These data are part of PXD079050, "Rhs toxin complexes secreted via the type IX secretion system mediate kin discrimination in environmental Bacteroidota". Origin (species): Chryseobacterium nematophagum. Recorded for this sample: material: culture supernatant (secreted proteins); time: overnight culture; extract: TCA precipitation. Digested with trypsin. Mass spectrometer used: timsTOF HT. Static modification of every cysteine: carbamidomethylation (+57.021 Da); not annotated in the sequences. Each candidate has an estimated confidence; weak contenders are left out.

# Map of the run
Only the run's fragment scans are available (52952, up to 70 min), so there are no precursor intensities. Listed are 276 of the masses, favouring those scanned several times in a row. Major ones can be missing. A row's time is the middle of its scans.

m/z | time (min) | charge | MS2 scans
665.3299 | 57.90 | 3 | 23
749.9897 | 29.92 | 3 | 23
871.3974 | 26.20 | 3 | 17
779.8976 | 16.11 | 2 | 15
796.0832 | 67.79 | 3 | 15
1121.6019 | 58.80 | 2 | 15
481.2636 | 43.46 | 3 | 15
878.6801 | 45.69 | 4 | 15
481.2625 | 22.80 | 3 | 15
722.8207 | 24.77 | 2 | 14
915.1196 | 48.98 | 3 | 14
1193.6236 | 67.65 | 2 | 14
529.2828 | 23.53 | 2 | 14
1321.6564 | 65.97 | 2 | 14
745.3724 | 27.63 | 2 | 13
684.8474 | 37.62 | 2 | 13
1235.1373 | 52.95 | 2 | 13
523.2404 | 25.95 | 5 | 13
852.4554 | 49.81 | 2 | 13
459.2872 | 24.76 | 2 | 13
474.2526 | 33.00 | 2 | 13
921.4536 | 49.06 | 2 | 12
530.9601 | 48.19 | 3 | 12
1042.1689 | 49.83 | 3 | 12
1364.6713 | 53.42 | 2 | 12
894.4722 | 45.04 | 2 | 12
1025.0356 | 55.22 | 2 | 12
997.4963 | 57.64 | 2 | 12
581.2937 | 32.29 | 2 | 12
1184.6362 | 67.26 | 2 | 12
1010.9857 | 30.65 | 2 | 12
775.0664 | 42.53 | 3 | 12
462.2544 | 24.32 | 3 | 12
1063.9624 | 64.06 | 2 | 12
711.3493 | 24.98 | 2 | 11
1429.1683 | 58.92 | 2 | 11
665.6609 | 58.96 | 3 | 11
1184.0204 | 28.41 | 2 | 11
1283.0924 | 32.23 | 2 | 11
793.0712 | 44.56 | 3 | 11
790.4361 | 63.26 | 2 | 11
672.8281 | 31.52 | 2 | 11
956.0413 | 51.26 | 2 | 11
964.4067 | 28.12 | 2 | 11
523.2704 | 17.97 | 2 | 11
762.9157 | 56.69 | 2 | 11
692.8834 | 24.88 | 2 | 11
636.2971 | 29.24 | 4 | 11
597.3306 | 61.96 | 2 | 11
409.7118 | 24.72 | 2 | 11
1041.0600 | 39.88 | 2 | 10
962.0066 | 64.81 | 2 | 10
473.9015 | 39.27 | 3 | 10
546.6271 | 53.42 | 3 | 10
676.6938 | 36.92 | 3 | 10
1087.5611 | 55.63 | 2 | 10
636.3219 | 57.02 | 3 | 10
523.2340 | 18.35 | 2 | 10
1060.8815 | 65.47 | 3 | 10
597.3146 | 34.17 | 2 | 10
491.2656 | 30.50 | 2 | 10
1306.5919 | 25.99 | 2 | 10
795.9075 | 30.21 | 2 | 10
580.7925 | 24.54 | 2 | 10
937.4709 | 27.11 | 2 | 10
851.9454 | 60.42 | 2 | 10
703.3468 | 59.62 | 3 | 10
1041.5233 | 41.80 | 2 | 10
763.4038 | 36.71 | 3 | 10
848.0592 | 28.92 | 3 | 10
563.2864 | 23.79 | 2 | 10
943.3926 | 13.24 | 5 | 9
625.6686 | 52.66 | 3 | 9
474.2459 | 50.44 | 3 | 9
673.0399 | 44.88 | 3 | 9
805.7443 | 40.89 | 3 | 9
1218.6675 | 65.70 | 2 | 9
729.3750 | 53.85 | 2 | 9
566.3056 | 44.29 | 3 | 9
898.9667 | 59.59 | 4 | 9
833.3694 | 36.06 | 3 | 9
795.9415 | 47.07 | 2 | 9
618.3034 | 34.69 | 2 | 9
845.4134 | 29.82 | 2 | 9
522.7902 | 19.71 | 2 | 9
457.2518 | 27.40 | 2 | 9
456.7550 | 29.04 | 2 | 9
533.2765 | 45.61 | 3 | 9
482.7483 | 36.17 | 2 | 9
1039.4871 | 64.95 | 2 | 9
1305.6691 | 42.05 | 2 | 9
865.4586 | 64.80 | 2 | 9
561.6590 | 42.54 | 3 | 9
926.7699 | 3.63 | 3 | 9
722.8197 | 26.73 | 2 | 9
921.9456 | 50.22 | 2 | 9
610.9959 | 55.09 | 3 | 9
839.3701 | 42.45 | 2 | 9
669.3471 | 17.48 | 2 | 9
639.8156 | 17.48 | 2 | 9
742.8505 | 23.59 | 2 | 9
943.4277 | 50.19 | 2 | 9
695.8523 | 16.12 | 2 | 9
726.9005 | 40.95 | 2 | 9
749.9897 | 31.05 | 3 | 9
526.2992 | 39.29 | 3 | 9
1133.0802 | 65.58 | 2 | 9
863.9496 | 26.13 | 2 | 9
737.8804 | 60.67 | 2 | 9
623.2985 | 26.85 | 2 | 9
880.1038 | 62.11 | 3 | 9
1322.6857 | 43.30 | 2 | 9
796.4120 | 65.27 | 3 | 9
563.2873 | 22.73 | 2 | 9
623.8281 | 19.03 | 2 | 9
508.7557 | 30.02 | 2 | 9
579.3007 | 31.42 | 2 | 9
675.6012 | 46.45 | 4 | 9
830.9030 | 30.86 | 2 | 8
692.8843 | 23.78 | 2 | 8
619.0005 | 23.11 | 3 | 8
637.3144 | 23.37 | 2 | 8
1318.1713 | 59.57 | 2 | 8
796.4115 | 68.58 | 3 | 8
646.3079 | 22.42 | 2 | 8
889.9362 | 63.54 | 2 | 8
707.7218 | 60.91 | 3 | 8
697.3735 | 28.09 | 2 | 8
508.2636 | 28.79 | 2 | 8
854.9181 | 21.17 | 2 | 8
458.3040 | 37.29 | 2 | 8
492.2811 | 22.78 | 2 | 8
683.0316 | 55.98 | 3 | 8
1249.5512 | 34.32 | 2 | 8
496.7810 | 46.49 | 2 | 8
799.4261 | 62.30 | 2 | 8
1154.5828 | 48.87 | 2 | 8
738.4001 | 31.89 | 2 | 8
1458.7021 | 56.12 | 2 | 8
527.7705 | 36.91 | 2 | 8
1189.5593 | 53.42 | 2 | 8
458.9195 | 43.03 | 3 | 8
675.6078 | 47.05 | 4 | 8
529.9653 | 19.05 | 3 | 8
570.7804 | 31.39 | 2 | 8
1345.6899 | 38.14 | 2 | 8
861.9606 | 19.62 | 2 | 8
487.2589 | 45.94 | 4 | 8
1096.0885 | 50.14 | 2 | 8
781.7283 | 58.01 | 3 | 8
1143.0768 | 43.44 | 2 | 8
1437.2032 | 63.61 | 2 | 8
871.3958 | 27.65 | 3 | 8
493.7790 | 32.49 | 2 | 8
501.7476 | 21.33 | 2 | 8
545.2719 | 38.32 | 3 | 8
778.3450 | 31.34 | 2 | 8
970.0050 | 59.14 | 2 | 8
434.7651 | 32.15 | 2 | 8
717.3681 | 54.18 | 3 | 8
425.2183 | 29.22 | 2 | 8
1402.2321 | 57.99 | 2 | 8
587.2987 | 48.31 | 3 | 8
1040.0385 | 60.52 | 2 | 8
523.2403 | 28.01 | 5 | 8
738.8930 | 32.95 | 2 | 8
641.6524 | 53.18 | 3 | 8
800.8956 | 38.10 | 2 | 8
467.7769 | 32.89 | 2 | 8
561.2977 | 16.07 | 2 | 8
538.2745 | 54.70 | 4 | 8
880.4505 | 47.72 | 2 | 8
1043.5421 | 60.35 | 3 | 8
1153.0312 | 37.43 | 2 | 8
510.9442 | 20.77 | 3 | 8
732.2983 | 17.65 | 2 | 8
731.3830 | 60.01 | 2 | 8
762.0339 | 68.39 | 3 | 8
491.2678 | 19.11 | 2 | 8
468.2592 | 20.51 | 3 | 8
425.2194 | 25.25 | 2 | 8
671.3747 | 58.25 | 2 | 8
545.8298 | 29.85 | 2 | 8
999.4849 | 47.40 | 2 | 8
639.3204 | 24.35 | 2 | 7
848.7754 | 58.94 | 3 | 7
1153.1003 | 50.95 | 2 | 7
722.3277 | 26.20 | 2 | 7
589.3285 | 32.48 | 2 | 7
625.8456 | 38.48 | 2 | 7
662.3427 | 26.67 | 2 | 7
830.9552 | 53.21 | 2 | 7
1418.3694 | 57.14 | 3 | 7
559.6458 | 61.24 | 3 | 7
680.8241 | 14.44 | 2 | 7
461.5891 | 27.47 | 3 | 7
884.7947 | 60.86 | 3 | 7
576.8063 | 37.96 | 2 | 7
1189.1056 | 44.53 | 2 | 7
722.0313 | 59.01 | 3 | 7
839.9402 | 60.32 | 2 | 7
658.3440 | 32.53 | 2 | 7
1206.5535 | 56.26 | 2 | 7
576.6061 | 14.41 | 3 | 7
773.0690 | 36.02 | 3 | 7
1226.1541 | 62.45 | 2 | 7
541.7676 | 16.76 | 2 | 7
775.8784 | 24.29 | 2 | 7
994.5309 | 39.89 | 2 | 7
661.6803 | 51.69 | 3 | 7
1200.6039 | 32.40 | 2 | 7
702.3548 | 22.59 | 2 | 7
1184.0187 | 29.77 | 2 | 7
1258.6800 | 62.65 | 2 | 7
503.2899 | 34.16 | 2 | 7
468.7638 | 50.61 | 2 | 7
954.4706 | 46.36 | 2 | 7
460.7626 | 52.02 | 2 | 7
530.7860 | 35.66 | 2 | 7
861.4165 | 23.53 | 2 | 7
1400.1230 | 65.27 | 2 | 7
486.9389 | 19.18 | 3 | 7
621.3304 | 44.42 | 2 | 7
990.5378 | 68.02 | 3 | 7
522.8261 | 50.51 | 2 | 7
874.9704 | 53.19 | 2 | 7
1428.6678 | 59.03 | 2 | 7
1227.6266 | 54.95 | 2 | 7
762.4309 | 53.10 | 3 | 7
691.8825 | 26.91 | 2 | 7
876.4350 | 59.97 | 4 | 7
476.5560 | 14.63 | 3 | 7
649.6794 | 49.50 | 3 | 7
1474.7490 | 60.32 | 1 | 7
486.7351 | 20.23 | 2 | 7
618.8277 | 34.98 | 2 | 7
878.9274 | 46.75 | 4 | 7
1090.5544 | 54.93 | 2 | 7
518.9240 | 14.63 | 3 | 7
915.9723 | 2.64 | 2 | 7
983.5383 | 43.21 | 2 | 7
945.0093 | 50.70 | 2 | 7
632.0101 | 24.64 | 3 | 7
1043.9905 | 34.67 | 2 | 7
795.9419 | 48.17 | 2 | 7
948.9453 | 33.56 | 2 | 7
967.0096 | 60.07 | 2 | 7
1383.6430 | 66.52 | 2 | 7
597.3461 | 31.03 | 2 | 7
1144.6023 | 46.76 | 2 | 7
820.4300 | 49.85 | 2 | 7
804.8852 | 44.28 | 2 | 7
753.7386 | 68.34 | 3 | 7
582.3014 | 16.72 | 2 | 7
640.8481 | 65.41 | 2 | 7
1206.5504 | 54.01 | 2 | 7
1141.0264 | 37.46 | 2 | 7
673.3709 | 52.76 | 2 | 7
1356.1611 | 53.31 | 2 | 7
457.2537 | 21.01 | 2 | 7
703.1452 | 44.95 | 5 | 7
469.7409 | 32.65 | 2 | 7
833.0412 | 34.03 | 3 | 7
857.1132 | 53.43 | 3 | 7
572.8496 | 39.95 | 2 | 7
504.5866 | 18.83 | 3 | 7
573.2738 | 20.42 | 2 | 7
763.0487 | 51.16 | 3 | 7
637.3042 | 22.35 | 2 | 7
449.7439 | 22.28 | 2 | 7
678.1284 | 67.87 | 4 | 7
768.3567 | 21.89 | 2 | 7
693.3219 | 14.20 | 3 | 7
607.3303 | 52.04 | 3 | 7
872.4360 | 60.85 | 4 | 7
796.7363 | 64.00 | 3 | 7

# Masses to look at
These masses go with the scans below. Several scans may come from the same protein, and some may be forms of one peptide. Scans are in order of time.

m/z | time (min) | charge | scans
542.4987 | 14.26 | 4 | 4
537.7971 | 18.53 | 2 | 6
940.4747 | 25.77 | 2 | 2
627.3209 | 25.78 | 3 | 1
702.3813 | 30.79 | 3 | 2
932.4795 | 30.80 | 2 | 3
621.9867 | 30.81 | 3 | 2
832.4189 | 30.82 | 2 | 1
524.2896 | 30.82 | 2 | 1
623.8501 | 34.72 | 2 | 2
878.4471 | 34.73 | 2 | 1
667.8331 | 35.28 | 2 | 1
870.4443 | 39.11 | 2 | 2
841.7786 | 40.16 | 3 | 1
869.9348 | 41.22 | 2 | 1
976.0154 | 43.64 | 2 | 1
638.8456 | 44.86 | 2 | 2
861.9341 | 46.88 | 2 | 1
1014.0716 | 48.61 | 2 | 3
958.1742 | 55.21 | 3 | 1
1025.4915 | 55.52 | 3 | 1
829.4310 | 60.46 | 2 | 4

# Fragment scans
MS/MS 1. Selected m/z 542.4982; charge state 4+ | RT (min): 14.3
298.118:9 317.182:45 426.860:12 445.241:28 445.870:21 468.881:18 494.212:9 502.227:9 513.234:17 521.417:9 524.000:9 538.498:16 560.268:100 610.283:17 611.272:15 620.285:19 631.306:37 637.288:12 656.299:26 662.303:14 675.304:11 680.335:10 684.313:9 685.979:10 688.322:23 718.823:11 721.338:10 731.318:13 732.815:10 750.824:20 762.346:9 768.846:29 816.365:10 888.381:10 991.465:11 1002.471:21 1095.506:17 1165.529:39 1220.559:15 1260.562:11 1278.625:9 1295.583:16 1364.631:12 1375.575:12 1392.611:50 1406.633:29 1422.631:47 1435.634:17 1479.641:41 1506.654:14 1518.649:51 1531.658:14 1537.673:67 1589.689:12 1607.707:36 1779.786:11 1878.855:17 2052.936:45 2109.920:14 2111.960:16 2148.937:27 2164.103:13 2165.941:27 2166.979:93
Ranking: unknown

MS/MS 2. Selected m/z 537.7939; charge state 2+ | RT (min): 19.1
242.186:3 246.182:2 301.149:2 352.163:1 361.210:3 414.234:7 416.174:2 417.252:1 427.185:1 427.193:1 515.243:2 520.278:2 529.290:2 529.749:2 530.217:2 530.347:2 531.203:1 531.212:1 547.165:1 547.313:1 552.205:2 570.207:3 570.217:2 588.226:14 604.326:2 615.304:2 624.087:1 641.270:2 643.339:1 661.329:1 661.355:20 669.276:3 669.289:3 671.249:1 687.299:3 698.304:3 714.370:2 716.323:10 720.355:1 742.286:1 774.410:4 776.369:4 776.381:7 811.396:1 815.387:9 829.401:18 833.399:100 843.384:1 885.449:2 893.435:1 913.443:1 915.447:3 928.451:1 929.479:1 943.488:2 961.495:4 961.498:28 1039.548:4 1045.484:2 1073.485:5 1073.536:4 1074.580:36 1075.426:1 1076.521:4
Ranking: no peptide assigned

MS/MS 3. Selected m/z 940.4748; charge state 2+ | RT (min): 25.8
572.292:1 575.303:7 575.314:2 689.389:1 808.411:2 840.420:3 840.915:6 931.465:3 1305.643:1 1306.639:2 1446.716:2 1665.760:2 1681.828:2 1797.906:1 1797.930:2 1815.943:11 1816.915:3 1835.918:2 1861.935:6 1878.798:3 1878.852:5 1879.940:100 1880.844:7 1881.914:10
Ranking: {"VTPHHGGM(+15.99)PYVLPTETK": "60%"}
From: Dipeptidase (D1632_11860, A0A3M7L6U5), if the peptide is right
Annotated peaks: 572.292 b5, 575.303 y5, 808.411 y15-CH4SO^2, 840.420 y15^2, 931.465 prec-H2O^2, 1305.643 b12, 1879.940 prec

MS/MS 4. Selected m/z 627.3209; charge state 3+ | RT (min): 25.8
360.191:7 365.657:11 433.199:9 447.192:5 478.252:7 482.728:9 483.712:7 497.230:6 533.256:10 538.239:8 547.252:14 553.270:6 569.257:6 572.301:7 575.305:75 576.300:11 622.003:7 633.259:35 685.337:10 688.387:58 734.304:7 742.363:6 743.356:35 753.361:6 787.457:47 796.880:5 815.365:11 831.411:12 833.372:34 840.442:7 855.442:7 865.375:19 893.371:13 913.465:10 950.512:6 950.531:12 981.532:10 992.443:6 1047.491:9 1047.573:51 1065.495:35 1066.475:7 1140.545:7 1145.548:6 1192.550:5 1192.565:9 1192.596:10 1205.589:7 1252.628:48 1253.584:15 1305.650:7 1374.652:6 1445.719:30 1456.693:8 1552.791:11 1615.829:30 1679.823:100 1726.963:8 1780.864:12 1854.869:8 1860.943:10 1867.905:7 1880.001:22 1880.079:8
Ranking: {"VTPHHGGM(+15.99)PYVLPTETK": "99%"}
From: Dipeptidase (D1632_11860, A0A3M7L6U5)
Annotated peaks: 360.191 internal PYV, 478.252 y4, 538.239 b10-H2O^2, 547.252 b10^2, 572.301 b5, 575.305 y5, 633.259 internal PHHGGM(+15.99), 688.387 y6, 743.356 b14-H2O^2, 787.457 y7, 815.365 b8-H2O, 831.411 y15-H2O^2, 833.372 b8, 950.512 y8, 1047.573 y9, 1192.550 b11, 1305.650 b12, 1445.719 y13, 1615.829 y15-CH4SO, 1679.823 y15, 1780.864 y16

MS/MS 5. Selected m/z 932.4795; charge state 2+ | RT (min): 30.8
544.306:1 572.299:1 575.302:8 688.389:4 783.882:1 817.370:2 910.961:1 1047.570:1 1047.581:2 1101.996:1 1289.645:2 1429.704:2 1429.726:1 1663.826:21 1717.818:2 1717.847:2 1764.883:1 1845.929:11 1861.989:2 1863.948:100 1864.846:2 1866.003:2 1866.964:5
Against scan 4, the neutral mass is about 16.00 Da lighter. Shared peaks include that scan's b5, y5, y6 and y9. Moved by the same mass: that scan's b8 to 817.370, b12 to 1289.645, y13 to 1429.704, y15 to 1663.826, y16 to 1764.883.
Ranking: {"VTPHHGGMPYVLPTETK": "99%"}
From: Dipeptidase (D1632_11860, A0A3M7L6U5)
Annotated peaks: 572.299 b5, 575.302 y5, 688.389 y6, 783.882 y14^2, 817.370 b8, 1047.570 y9, 1289.645 b12, 1429.704 y13, 1663.826 y15, 1717.847 b16, 1764.883 y16, 1863.948 prec

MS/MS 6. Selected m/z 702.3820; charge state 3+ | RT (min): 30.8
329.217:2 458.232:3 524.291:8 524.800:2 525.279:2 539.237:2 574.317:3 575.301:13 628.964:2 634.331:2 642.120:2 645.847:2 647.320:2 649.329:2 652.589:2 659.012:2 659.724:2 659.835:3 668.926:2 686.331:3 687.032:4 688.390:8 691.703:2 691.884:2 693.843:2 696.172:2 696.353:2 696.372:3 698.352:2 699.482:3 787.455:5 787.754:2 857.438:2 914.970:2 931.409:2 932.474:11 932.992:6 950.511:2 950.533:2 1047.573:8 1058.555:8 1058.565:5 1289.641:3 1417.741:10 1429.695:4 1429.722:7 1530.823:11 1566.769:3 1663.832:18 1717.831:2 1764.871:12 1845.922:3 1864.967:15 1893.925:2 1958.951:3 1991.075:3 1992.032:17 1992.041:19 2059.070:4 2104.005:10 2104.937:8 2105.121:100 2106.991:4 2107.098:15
Against scan 5, the neutral mass is about 241.18 Da heavier. The peaks in common include that scan's y5, y6, y9, y13, y15 and y16. Shifted by that mass: that scan's b8 to 1058.555 (b10 here), b12 to 1530.823 (b14 here).
Ranking: {"IKVTPHHGGMPYVLPTETK": "99%"}
From: Dipeptidase (D1632_11860, A0A3M7L6U5)
Annotated peaks: 329.217 internal KVT, 524.291 y9^2, 575.301 y5, 659.835 b12^2, 688.390 y6, 696.372 prec-H2O^3, 787.455 y7, 932.474 y17^2, 950.511 y8, 1047.573 y9, 1058.555 b10, 1417.741 b13, 1429.722 y13, 1530.823 b14, 1566.769 y14, 1663.832 y15, 1764.871 y16, 1845.922 y17-H2O, 1992.041 y18, 2105.121 prec

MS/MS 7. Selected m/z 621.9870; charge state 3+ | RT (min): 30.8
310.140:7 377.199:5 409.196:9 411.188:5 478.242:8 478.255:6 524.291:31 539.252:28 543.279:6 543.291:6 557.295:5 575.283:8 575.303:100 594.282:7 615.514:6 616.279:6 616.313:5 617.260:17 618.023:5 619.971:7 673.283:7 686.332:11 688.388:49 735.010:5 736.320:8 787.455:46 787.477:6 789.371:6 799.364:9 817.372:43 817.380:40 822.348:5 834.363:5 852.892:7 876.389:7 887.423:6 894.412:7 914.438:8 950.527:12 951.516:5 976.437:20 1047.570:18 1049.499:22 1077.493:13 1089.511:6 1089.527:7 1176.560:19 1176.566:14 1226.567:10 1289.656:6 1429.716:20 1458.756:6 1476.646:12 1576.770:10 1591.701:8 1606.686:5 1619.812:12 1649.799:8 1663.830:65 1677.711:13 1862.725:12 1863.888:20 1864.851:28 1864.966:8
Same neutral mass as scan 5, at another charge and at about the same time. The peaks in common include scan 5's b8, b12, y5, y6, y9, y13 and y15.
Ranking: {"VTPHHGGMPYVLPTETK": "99%"}
From: Dipeptidase (D1632_11860, A0A3M7L6U5)
Annotated peaks: 377.199 y3, 409.196 b8^2, 478.255 y4, 524.291 y9^2, 539.252 b10^2, 557.295 y5-H2O, 575.303 y5, 616.313 prec-NH3^3, 617.260 internal PHHGGM, 686.332 b7, 688.388 y6, 787.455 y7, 799.364 b8-H2O, 817.380 b8, 914.438 b9, 950.527 y8, 1047.570 y9, 1049.499 a10, 1077.493 b10, 1176.560 b11, 1289.656 b12, 1429.716 y13, 1663.830 y15

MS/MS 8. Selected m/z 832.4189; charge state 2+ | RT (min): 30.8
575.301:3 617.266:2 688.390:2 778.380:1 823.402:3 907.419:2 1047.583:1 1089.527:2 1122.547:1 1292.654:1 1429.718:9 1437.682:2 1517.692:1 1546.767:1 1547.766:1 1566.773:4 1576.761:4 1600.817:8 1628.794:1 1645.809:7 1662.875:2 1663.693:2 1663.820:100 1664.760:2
Relative to scan 7, the neutral mass is about 200.12 Da lighter. Shared peaks include scan 7's y5, y6, y9 and y13. Shifted by that mass: that scan's b8 to 617.266 (b6 here), b12 to 1089.527 (b10 here).
Ranking: {"PHHGGMPYVLPTETK": "99%"}
From: Dipeptidase (D1632_11860, A0A3M7L6U5)
Annotated peaks: 575.301 y5, 617.266 b6, 688.390 y6, 823.402 prec-H2O^2, 1047.583 y9, 1089.527 b10, 1292.654 y12, 1429.718 y13, 1517.692 b14, 1566.773 y14, 1663.820 prec

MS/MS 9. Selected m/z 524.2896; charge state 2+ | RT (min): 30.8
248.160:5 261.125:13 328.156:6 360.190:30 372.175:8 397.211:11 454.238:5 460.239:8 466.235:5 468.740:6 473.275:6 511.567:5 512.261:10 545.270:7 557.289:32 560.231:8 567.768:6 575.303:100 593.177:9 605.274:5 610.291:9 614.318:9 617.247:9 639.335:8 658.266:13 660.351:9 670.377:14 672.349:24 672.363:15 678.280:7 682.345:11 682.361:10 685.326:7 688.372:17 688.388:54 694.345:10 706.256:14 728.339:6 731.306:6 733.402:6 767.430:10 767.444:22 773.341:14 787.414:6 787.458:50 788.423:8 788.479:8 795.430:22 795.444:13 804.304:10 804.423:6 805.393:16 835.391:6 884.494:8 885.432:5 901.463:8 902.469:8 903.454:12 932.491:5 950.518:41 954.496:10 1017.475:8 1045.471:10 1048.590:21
Against scan 8, the neutral mass is about 616.26 Da lighter. Shared peaks include that scan's y5 and y6. Shifted by that mass: that scan's b10 to 473.275 (b4 here), y14 to 950.518 (y8 here).
Ranking: {"PYVLPTETK": "99%"}
From: Dipeptidase (D1632_11860, A0A3M7L6U5)
Annotated peaks: 248.160 y2, 261.125 b2, 360.190 b3, 460.239 y4-H2O, 473.275 b4, 557.289 y5-H2O, 575.303 y5, 670.377 y6-H2O, 688.388 y6, 787.458 y7, 901.463 b8, 902.469 b8 M+1, 950.518 y8

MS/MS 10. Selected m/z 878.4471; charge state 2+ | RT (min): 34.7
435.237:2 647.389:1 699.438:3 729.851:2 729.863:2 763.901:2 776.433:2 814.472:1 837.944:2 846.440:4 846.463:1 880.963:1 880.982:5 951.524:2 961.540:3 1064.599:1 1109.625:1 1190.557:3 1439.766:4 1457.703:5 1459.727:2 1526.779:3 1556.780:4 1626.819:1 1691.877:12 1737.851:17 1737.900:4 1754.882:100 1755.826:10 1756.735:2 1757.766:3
Ranking: {"QAM(+15.99)ETAFGKEVLPYR": "90%"}
From: Dipeptidase (D1632_11860, A0A3M7L6U5)
Annotated peaks: 435.237 y3, 647.389 y5, 776.433 y6, 846.440 prec-CH4SO^2, 961.540 y8, 1190.557 b11-H2O, 1556.780 y13

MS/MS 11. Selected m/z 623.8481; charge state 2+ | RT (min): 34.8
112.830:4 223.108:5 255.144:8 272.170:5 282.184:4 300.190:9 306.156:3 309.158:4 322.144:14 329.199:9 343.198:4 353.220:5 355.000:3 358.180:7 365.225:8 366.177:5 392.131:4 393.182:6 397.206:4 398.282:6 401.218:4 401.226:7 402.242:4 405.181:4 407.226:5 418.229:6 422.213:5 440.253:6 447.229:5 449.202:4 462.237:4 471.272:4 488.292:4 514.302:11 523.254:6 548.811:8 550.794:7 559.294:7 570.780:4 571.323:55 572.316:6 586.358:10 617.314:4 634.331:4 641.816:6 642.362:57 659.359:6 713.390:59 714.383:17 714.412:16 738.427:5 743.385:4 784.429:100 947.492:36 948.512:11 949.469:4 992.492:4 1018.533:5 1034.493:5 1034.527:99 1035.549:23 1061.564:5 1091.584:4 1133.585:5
Ranking: {"LVSYAAAGLEPR": "99%"}
From: acetyl-CoA C-acyltransferase (D1632_10435, A0A3M7LB88)
Annotated peaks: 255.144 y2-NH3, 272.170 y2, 282.184 b3-H2O, 300.190 b3, 397.206 internal GLEP, 401.218 y3, 514.302 y4, 571.323 y5, 642.362 y6, 713.390 y7, 784.429 y8, 947.492 y9, 1034.527 y10, 1133.585 y11

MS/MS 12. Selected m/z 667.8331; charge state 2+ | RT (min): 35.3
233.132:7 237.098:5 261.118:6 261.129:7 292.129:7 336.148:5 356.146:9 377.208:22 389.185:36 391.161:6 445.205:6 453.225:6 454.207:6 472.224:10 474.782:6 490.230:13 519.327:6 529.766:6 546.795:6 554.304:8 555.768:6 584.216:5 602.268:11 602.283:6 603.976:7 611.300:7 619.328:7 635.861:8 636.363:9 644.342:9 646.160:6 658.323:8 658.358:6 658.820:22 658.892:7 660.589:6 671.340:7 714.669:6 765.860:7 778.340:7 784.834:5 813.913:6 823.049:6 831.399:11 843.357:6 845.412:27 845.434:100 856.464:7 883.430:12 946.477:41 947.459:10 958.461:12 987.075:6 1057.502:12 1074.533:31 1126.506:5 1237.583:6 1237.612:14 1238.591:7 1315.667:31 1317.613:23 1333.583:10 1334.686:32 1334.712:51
Ranking: {"PYQTPEEITEK": "99%"}
From: Dipeptidase (D1632_11860, A0A3M7L6U5)
Annotated peaks: 233.132 a2, 261.118 b2, 292.129 internal YQ, 356.146 internal PEE, 377.208 y3, 389.185 b3, 472.224 b4-H2O, 490.230 b4, 619.328 y5, 658.820 prec-H2O^2, 845.434 y7, 946.477 y8, 958.461 b8, 1057.502 y9-NH3, 1074.533 y9, 1237.583 y10, 1238.591 y10 M+1

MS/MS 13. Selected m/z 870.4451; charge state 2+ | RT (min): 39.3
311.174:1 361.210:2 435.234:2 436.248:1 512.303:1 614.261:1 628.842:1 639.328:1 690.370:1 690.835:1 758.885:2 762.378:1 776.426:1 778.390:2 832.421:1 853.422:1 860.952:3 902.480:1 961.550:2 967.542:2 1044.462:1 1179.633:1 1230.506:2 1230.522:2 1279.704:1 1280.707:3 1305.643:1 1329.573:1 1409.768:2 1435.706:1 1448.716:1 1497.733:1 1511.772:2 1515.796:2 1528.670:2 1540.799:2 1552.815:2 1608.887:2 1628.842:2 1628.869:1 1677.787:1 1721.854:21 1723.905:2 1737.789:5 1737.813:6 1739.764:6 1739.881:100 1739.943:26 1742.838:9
Relative to scan 10, the neutral mass is about 16.00 Da lighter. Recurring here: scan 10's y3, y6 and y8. Moved by the same mass: that scan's y13 to 1540.799.
Ranking: {"QAMETAFGKEVLPYR": "90%"}
From: Dipeptidase (D1632_11860, A0A3M7L6U5)
Annotated peaks: 435.234 y3, 614.261 b6-H2O, 762.378 y13-NH3^2, 776.426 y6, 961.550 y8, 1179.633 y10, 1280.707 y11, 1305.643 b12, 1409.768 y12, 1540.799 y13, 1739.881 prec

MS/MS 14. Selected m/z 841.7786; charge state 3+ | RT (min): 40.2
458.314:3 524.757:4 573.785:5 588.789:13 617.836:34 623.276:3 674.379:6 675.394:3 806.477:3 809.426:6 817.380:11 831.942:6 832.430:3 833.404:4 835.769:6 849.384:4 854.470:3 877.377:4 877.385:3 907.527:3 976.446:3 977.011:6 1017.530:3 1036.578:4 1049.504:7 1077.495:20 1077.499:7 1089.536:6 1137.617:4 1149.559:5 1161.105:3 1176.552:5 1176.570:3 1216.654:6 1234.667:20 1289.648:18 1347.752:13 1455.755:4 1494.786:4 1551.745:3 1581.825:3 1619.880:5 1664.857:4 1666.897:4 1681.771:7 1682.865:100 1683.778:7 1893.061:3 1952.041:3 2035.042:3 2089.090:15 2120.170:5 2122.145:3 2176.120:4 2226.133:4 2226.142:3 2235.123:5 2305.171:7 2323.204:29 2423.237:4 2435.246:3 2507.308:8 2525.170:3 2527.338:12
Against scan 5, this peptide measures about 659.37 Da heavier. Shared peaks include scan 5's b8 and b12. Moved by the same mass: that scan's y5 to 1234.667 (y11 here), y6 to 1347.752 (y12 here), y13 to 2089.090 (y19 here), y15 to 2323.204 (y21 here).
Ranking: {"VTPHHGGMPYVLPTETKEFLAAK": "99%"}
From: Dipeptidase (D1632_11860, A0A3M7L6U5)
Annotated peaks: 588.789 b11^2, 617.836 y11^2, 674.379 y12^2, 806.477 y7, 817.380 b8, 835.769 prec-H2O^3, 907.527 y8, 1036.578 y9, 1049.504 a10, 1077.495 b10, 1137.617 y10, 1176.570 b11, 1216.654 y11-H2O, 1234.667 y11, 1289.648 b12, 1347.752 y12, 1952.041 y18, 2089.090 y19, 2226.142 y20, 2235.123 b20, 2305.171 y21-H2O, 2323.204 y21

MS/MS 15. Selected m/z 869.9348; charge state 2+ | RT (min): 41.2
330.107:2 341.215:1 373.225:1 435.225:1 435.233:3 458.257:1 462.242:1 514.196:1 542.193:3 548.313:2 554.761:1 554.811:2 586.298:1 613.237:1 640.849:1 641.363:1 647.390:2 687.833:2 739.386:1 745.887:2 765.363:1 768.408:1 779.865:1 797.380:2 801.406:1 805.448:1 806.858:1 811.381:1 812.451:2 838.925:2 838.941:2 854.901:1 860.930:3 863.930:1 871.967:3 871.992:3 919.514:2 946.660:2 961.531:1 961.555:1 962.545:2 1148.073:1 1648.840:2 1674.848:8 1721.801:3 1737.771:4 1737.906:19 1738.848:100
Compared with scan 10, the neutral mass is about 17.02 Da lighter. Recurring here: that scan's y3, y5 and y8.
Ranking: {"(-17.03)-QAM(+15.99)ETAFGKEVLPYR": "90%"}
From: Dipeptidase (D1632_11860, A0A3M7L6U5)
Annotated peaks: 330.107 b3, 435.233 y3, 542.193 b5-H2O, 548.313 y4, 554.811 y9^2, 613.237 b6-H2O, 640.849 y11^2, 647.390 y5, 860.930 prec-H2O^2, 961.555 y8, 1738.848 prec

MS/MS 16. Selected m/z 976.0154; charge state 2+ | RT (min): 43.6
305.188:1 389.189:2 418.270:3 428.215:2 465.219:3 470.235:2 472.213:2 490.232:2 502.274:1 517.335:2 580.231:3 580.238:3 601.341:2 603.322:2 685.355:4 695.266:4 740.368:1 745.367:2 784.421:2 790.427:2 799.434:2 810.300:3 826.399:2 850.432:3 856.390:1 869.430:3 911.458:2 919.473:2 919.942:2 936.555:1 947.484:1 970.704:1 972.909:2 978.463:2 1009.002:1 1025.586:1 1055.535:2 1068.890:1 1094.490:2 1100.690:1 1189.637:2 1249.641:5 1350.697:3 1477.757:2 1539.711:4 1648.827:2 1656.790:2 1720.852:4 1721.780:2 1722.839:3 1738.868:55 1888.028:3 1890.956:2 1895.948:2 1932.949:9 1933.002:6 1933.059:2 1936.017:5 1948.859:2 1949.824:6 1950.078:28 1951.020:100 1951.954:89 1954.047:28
Ranking: {"LVPYQTPEEITEKFTR": "90%"}
From: Dipeptidase (D1632_11860, A0A3M7L6U5)
Annotated peaks: 601.341 b5, 685.355 b6-NH3, 799.434 b7, 911.458 b8-NH3, 919.473 y15^2, 1249.641 y10, 1350.697 y11, 1720.852 y14-H2O, 1738.868 y14, 1951.020 prec

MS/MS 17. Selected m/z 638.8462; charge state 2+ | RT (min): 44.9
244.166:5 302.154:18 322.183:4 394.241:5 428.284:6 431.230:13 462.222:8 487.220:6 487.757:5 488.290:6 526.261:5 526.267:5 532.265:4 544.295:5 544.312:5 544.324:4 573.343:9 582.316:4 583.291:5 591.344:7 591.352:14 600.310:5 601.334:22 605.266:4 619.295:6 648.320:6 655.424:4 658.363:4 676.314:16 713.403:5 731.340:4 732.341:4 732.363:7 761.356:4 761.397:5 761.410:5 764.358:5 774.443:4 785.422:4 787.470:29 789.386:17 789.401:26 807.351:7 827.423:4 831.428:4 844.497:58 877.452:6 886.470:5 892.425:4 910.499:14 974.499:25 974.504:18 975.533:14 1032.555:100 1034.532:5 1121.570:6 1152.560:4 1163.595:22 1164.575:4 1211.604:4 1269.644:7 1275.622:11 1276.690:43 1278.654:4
Ranking: {"IMGMGPVYAIPK": "99%"}
From: acetyl-CoA C-acyltransferase (D1632_10435, A0A3M7LB88)
Annotated peaks: 244.166 y2, 302.154 b3, 394.241 y7^2, 428.284 y4, 431.230 internal PVYA, 544.312 internal PVYAI, 591.352 y5, 787.470 y7, 844.497 y8, 975.533 y9, 1032.555 y10, 1163.595 y11

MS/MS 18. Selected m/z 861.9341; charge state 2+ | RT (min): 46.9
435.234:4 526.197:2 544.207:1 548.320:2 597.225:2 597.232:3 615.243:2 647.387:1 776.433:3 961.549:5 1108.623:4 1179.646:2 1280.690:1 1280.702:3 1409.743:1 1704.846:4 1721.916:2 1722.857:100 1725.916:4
Compared with scan 15, the neutral mass is about 16.00 Da lighter. The peaks in common include that scan's y3, y4, y5 and y8.
Ranking: {"(-17.03)-QAMETAFGKEVLPYR": "99%"}
From: Dipeptidase (D1632_11860, A0A3M7L6U5)
Annotated peaks: 435.234 y3, 526.197 b5-H2O, 544.207 b5, 548.320 y4, 597.232 b6-H2O, 615.243 b6, 647.387 y5, 776.433 y6, 961.549 y8, 1108.623 y9, 1179.646 y10, 1280.702 y11, 1409.743 y12, 1722.857 prec

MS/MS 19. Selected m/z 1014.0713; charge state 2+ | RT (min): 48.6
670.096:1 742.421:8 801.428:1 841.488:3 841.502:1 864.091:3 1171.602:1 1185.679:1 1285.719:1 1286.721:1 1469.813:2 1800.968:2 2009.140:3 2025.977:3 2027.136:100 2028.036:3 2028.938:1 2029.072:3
Ranking: {"LISLMGLNTDKVPGVTVNR": "90%"}
From: acetyl-CoA C-acyltransferase (D1632_10435, A0A3M7LB88)
Annotated peaks: 742.421 y7, 841.488 y8, 1285.719 b12, 1286.721 b12 M+1, 1469.813 y14, 1800.968 y17, 2027.136 prec

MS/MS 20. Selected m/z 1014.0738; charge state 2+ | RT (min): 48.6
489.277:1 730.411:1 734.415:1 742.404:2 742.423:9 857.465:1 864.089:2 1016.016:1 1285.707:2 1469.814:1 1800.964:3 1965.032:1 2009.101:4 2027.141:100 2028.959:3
The same precursor as scan 19 and at about the same time. Recurring here: scan 19's b12, y7, y14 and y17.
Ranking: {"LISLMGLNTDKVPGVTVNR": "90%"}
From: acetyl-CoA C-acyltransferase (D1632_10435, A0A3M7LB88)
Annotated peaks: 489.277 y4, 742.423 y7, 857.465 y16^2, 1285.707 b12, 1469.814 y14, 1800.964 y17, 2027.141 prec

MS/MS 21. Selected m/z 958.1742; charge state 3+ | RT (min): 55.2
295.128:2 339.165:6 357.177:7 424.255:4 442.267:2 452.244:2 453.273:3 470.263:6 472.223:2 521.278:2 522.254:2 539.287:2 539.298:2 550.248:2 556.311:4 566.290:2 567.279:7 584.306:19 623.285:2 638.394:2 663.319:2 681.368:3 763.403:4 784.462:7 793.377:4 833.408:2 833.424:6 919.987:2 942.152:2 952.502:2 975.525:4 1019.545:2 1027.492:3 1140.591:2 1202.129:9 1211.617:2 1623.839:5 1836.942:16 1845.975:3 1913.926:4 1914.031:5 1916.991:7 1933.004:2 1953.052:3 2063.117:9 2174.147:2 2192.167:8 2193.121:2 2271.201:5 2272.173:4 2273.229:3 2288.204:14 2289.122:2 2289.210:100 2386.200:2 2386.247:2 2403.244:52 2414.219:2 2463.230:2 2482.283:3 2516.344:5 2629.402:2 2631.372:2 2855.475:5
Ranking: {"ELNLNPEILNVNGGAIALGHPLGCTGTK": "90%"}
From: acetyl-CoA C-acyltransferase (D1632_10435, A0A3M7LB88)
Annotated peaks: 339.165 b3-H2O, 357.177 b3, 442.267 a4, 453.273 internal PEIL, 470.263 b4, 556.311 a5, 566.290 b5-H2O, 567.279 b5-NH3, 584.306 b5, 623.285 y6, 681.368 b6, 793.377 b7-NH3, 833.424 y8, 952.502 prec-NH3^3, 975.525 y20^2, 1019.545 b9-NH3, 1027.492 y10, 1140.591 y11, 1202.129 y24^2, 1211.617 y12, 1623.839 y17, 1836.942 y19, 1933.004 y20-NH3, 2063.117 y21, 2174.147 y22-H2O, 2192.167 y22, 2271.201 y23-H2O, 2272.173 y23-NH3, 2289.210 y23, 2386.200 y24-NH3, 2403.244 y24, 2516.344 y25

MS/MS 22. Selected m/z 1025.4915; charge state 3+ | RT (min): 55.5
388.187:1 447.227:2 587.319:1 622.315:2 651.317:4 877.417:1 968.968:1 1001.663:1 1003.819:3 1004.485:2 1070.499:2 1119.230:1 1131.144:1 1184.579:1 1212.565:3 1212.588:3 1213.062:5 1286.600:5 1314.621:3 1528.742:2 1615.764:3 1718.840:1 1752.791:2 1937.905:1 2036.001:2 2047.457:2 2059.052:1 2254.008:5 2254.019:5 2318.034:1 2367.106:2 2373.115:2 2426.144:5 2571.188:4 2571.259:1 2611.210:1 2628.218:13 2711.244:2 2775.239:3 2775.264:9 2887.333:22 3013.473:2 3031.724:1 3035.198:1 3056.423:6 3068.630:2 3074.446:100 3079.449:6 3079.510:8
Ranking: {"SVLM(+15.99)GFGLDSDAIHSPNEHYGLFNFYK": "90%"}
From: Dipeptidase (D1632_11860, A0A3M7L6U5)
Annotated peaks: 447.227 b4, 587.319 b6-CH4SO, 651.317 b6, 968.968 y16^2, 1212.565 y21^2, 1213.062 y21^2 M+1, 1314.621 y23^2, 1528.742 y12, 1615.764 y13, 1752.791 y14, 2254.019 y19, 2367.106 y20, 2571.188 y22, 2611.210 y23-NH3, 2628.218 y23, 2711.244 y24-CH4SO, 2775.239 y24, 3074.446 prec

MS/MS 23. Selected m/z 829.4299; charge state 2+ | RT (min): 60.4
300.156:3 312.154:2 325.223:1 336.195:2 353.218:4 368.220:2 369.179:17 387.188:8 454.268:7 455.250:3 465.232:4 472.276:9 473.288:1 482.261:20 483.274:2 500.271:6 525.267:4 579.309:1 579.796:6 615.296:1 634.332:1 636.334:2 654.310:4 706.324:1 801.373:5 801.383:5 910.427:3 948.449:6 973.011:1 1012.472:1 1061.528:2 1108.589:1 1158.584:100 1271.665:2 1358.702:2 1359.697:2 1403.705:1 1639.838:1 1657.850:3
Ranking: {"GIESIPLFFENYTK": "99%"}
From: Dipeptidase (D1632_11860, A0A3M7L6U5)
Annotated peaks: 300.156 b3, 369.179 b4-H2O, 387.188 b4, 472.276 a5, 482.261 b5-H2O, 500.271 b5, 525.267 y4, 579.309 b6-H2O, 579.796 y9^2, 636.334 y10^2, 654.310 y5, 801.373 y6, 948.449 y7, 1061.528 y8, 1158.584 y9, 1271.665 y10, 1358.702 y11, 1359.697 y11 M+1, 1657.850 prec

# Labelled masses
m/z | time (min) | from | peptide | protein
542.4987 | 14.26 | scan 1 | unlabelled | -
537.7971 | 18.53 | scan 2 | unlabelled | -
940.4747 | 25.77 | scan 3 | VTPHHGGM(+15.99)PYVLPTETK (uncertain) | Dipeptidase (A0A3M7L6U5), if the peptide is right
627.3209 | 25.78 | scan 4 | VTPHHGGM(+15.99)PYVLPTETK | Dipeptidase (A0A3M7L6U5)
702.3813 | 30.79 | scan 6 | IKVTPHHGGMPYVLPTETK | Dipeptidase (A0A3M7L6U5)
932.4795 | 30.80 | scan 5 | VTPHHGGMPYVLPTETK | Dipeptidase (A0A3M7L6U5)
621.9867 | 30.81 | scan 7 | VTPHHGGMPYVLPTETK | Dipeptidase (A0A3M7L6U5)
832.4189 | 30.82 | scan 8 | PHHGGMPYVLPTETK | Dipeptidase (A0A3M7L6U5)
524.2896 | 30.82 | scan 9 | PYVLPTETK | Dipeptidase (A0A3M7L6U5)
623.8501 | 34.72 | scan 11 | LVSYAAAGLEPR | acetyl-CoA C-acyltransferase (A0A3M7LB88)
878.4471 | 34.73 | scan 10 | QAM(+15.99)ETAFGKEVLPYR | Dipeptidase (A0A3M7L6U5)
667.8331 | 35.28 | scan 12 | PYQTPEEITEK | Dipeptidase (A0A3M7L6U5)
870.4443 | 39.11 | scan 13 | QAMETAFGKEVLPYR | Dipeptidase (A0A3M7L6U5)
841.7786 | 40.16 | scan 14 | VTPHHGGMPYVLPTETKEFLAAK | Dipeptidase (A0A3M7L6U5)
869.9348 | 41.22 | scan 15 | (-17.03)-QAM(+15.99)ETAFGKEVLPYR | Dipeptidase (A0A3M7L6U5)
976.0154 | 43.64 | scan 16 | LVPYQTPEEITEKFTR | Dipeptidase (A0A3M7L6U5)
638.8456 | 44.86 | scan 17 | IMGMGPVYAIPK | acetyl-CoA C-acyltransferase (A0A3M7LB88)
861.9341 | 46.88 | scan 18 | (-17.03)-QAMETAFGKEVLPYR | Dipeptidase (A0A3M7L6U5)
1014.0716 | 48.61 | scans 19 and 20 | LISLMGLNTDKVPGVTVNR | acetyl-CoA C-acyltransferase (A0A3M7LB88)
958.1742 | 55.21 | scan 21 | ELNLNPEILNVNGGAIALGHPLGCTGTK | acetyl-CoA C-acyltransferase (A0A3M7LB88)
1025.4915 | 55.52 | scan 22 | SVLM(+15.99)GFGLDSDAIHSPNEHYGLFNFYK | Dipeptidase (A0A3M7L6U5)
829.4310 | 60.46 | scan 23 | GIESIPLFFENYTK | Dipeptidase (A0A3M7L6U5)

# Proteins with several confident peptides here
- Scans 4, 5, 6, 7, 8, 9, 10, 12, 13, 14, 15, 16, 18, 22 and 23: 10 peptides of Dipeptidase (D1632_11860, A0A3M7L6U5). These scans cover residues 334-349, 361-400 and 419-459 of its 459 residues. Scan 3 may belong here too.
- Scans 11, 17, 19, 20 and 21: 4 peptides of acetyl-CoA C-acyltransferase (D1632_10435, A0A3M7LB88). These scans cover residues 72-90, 276-299 and 330-357 of its 393 residues.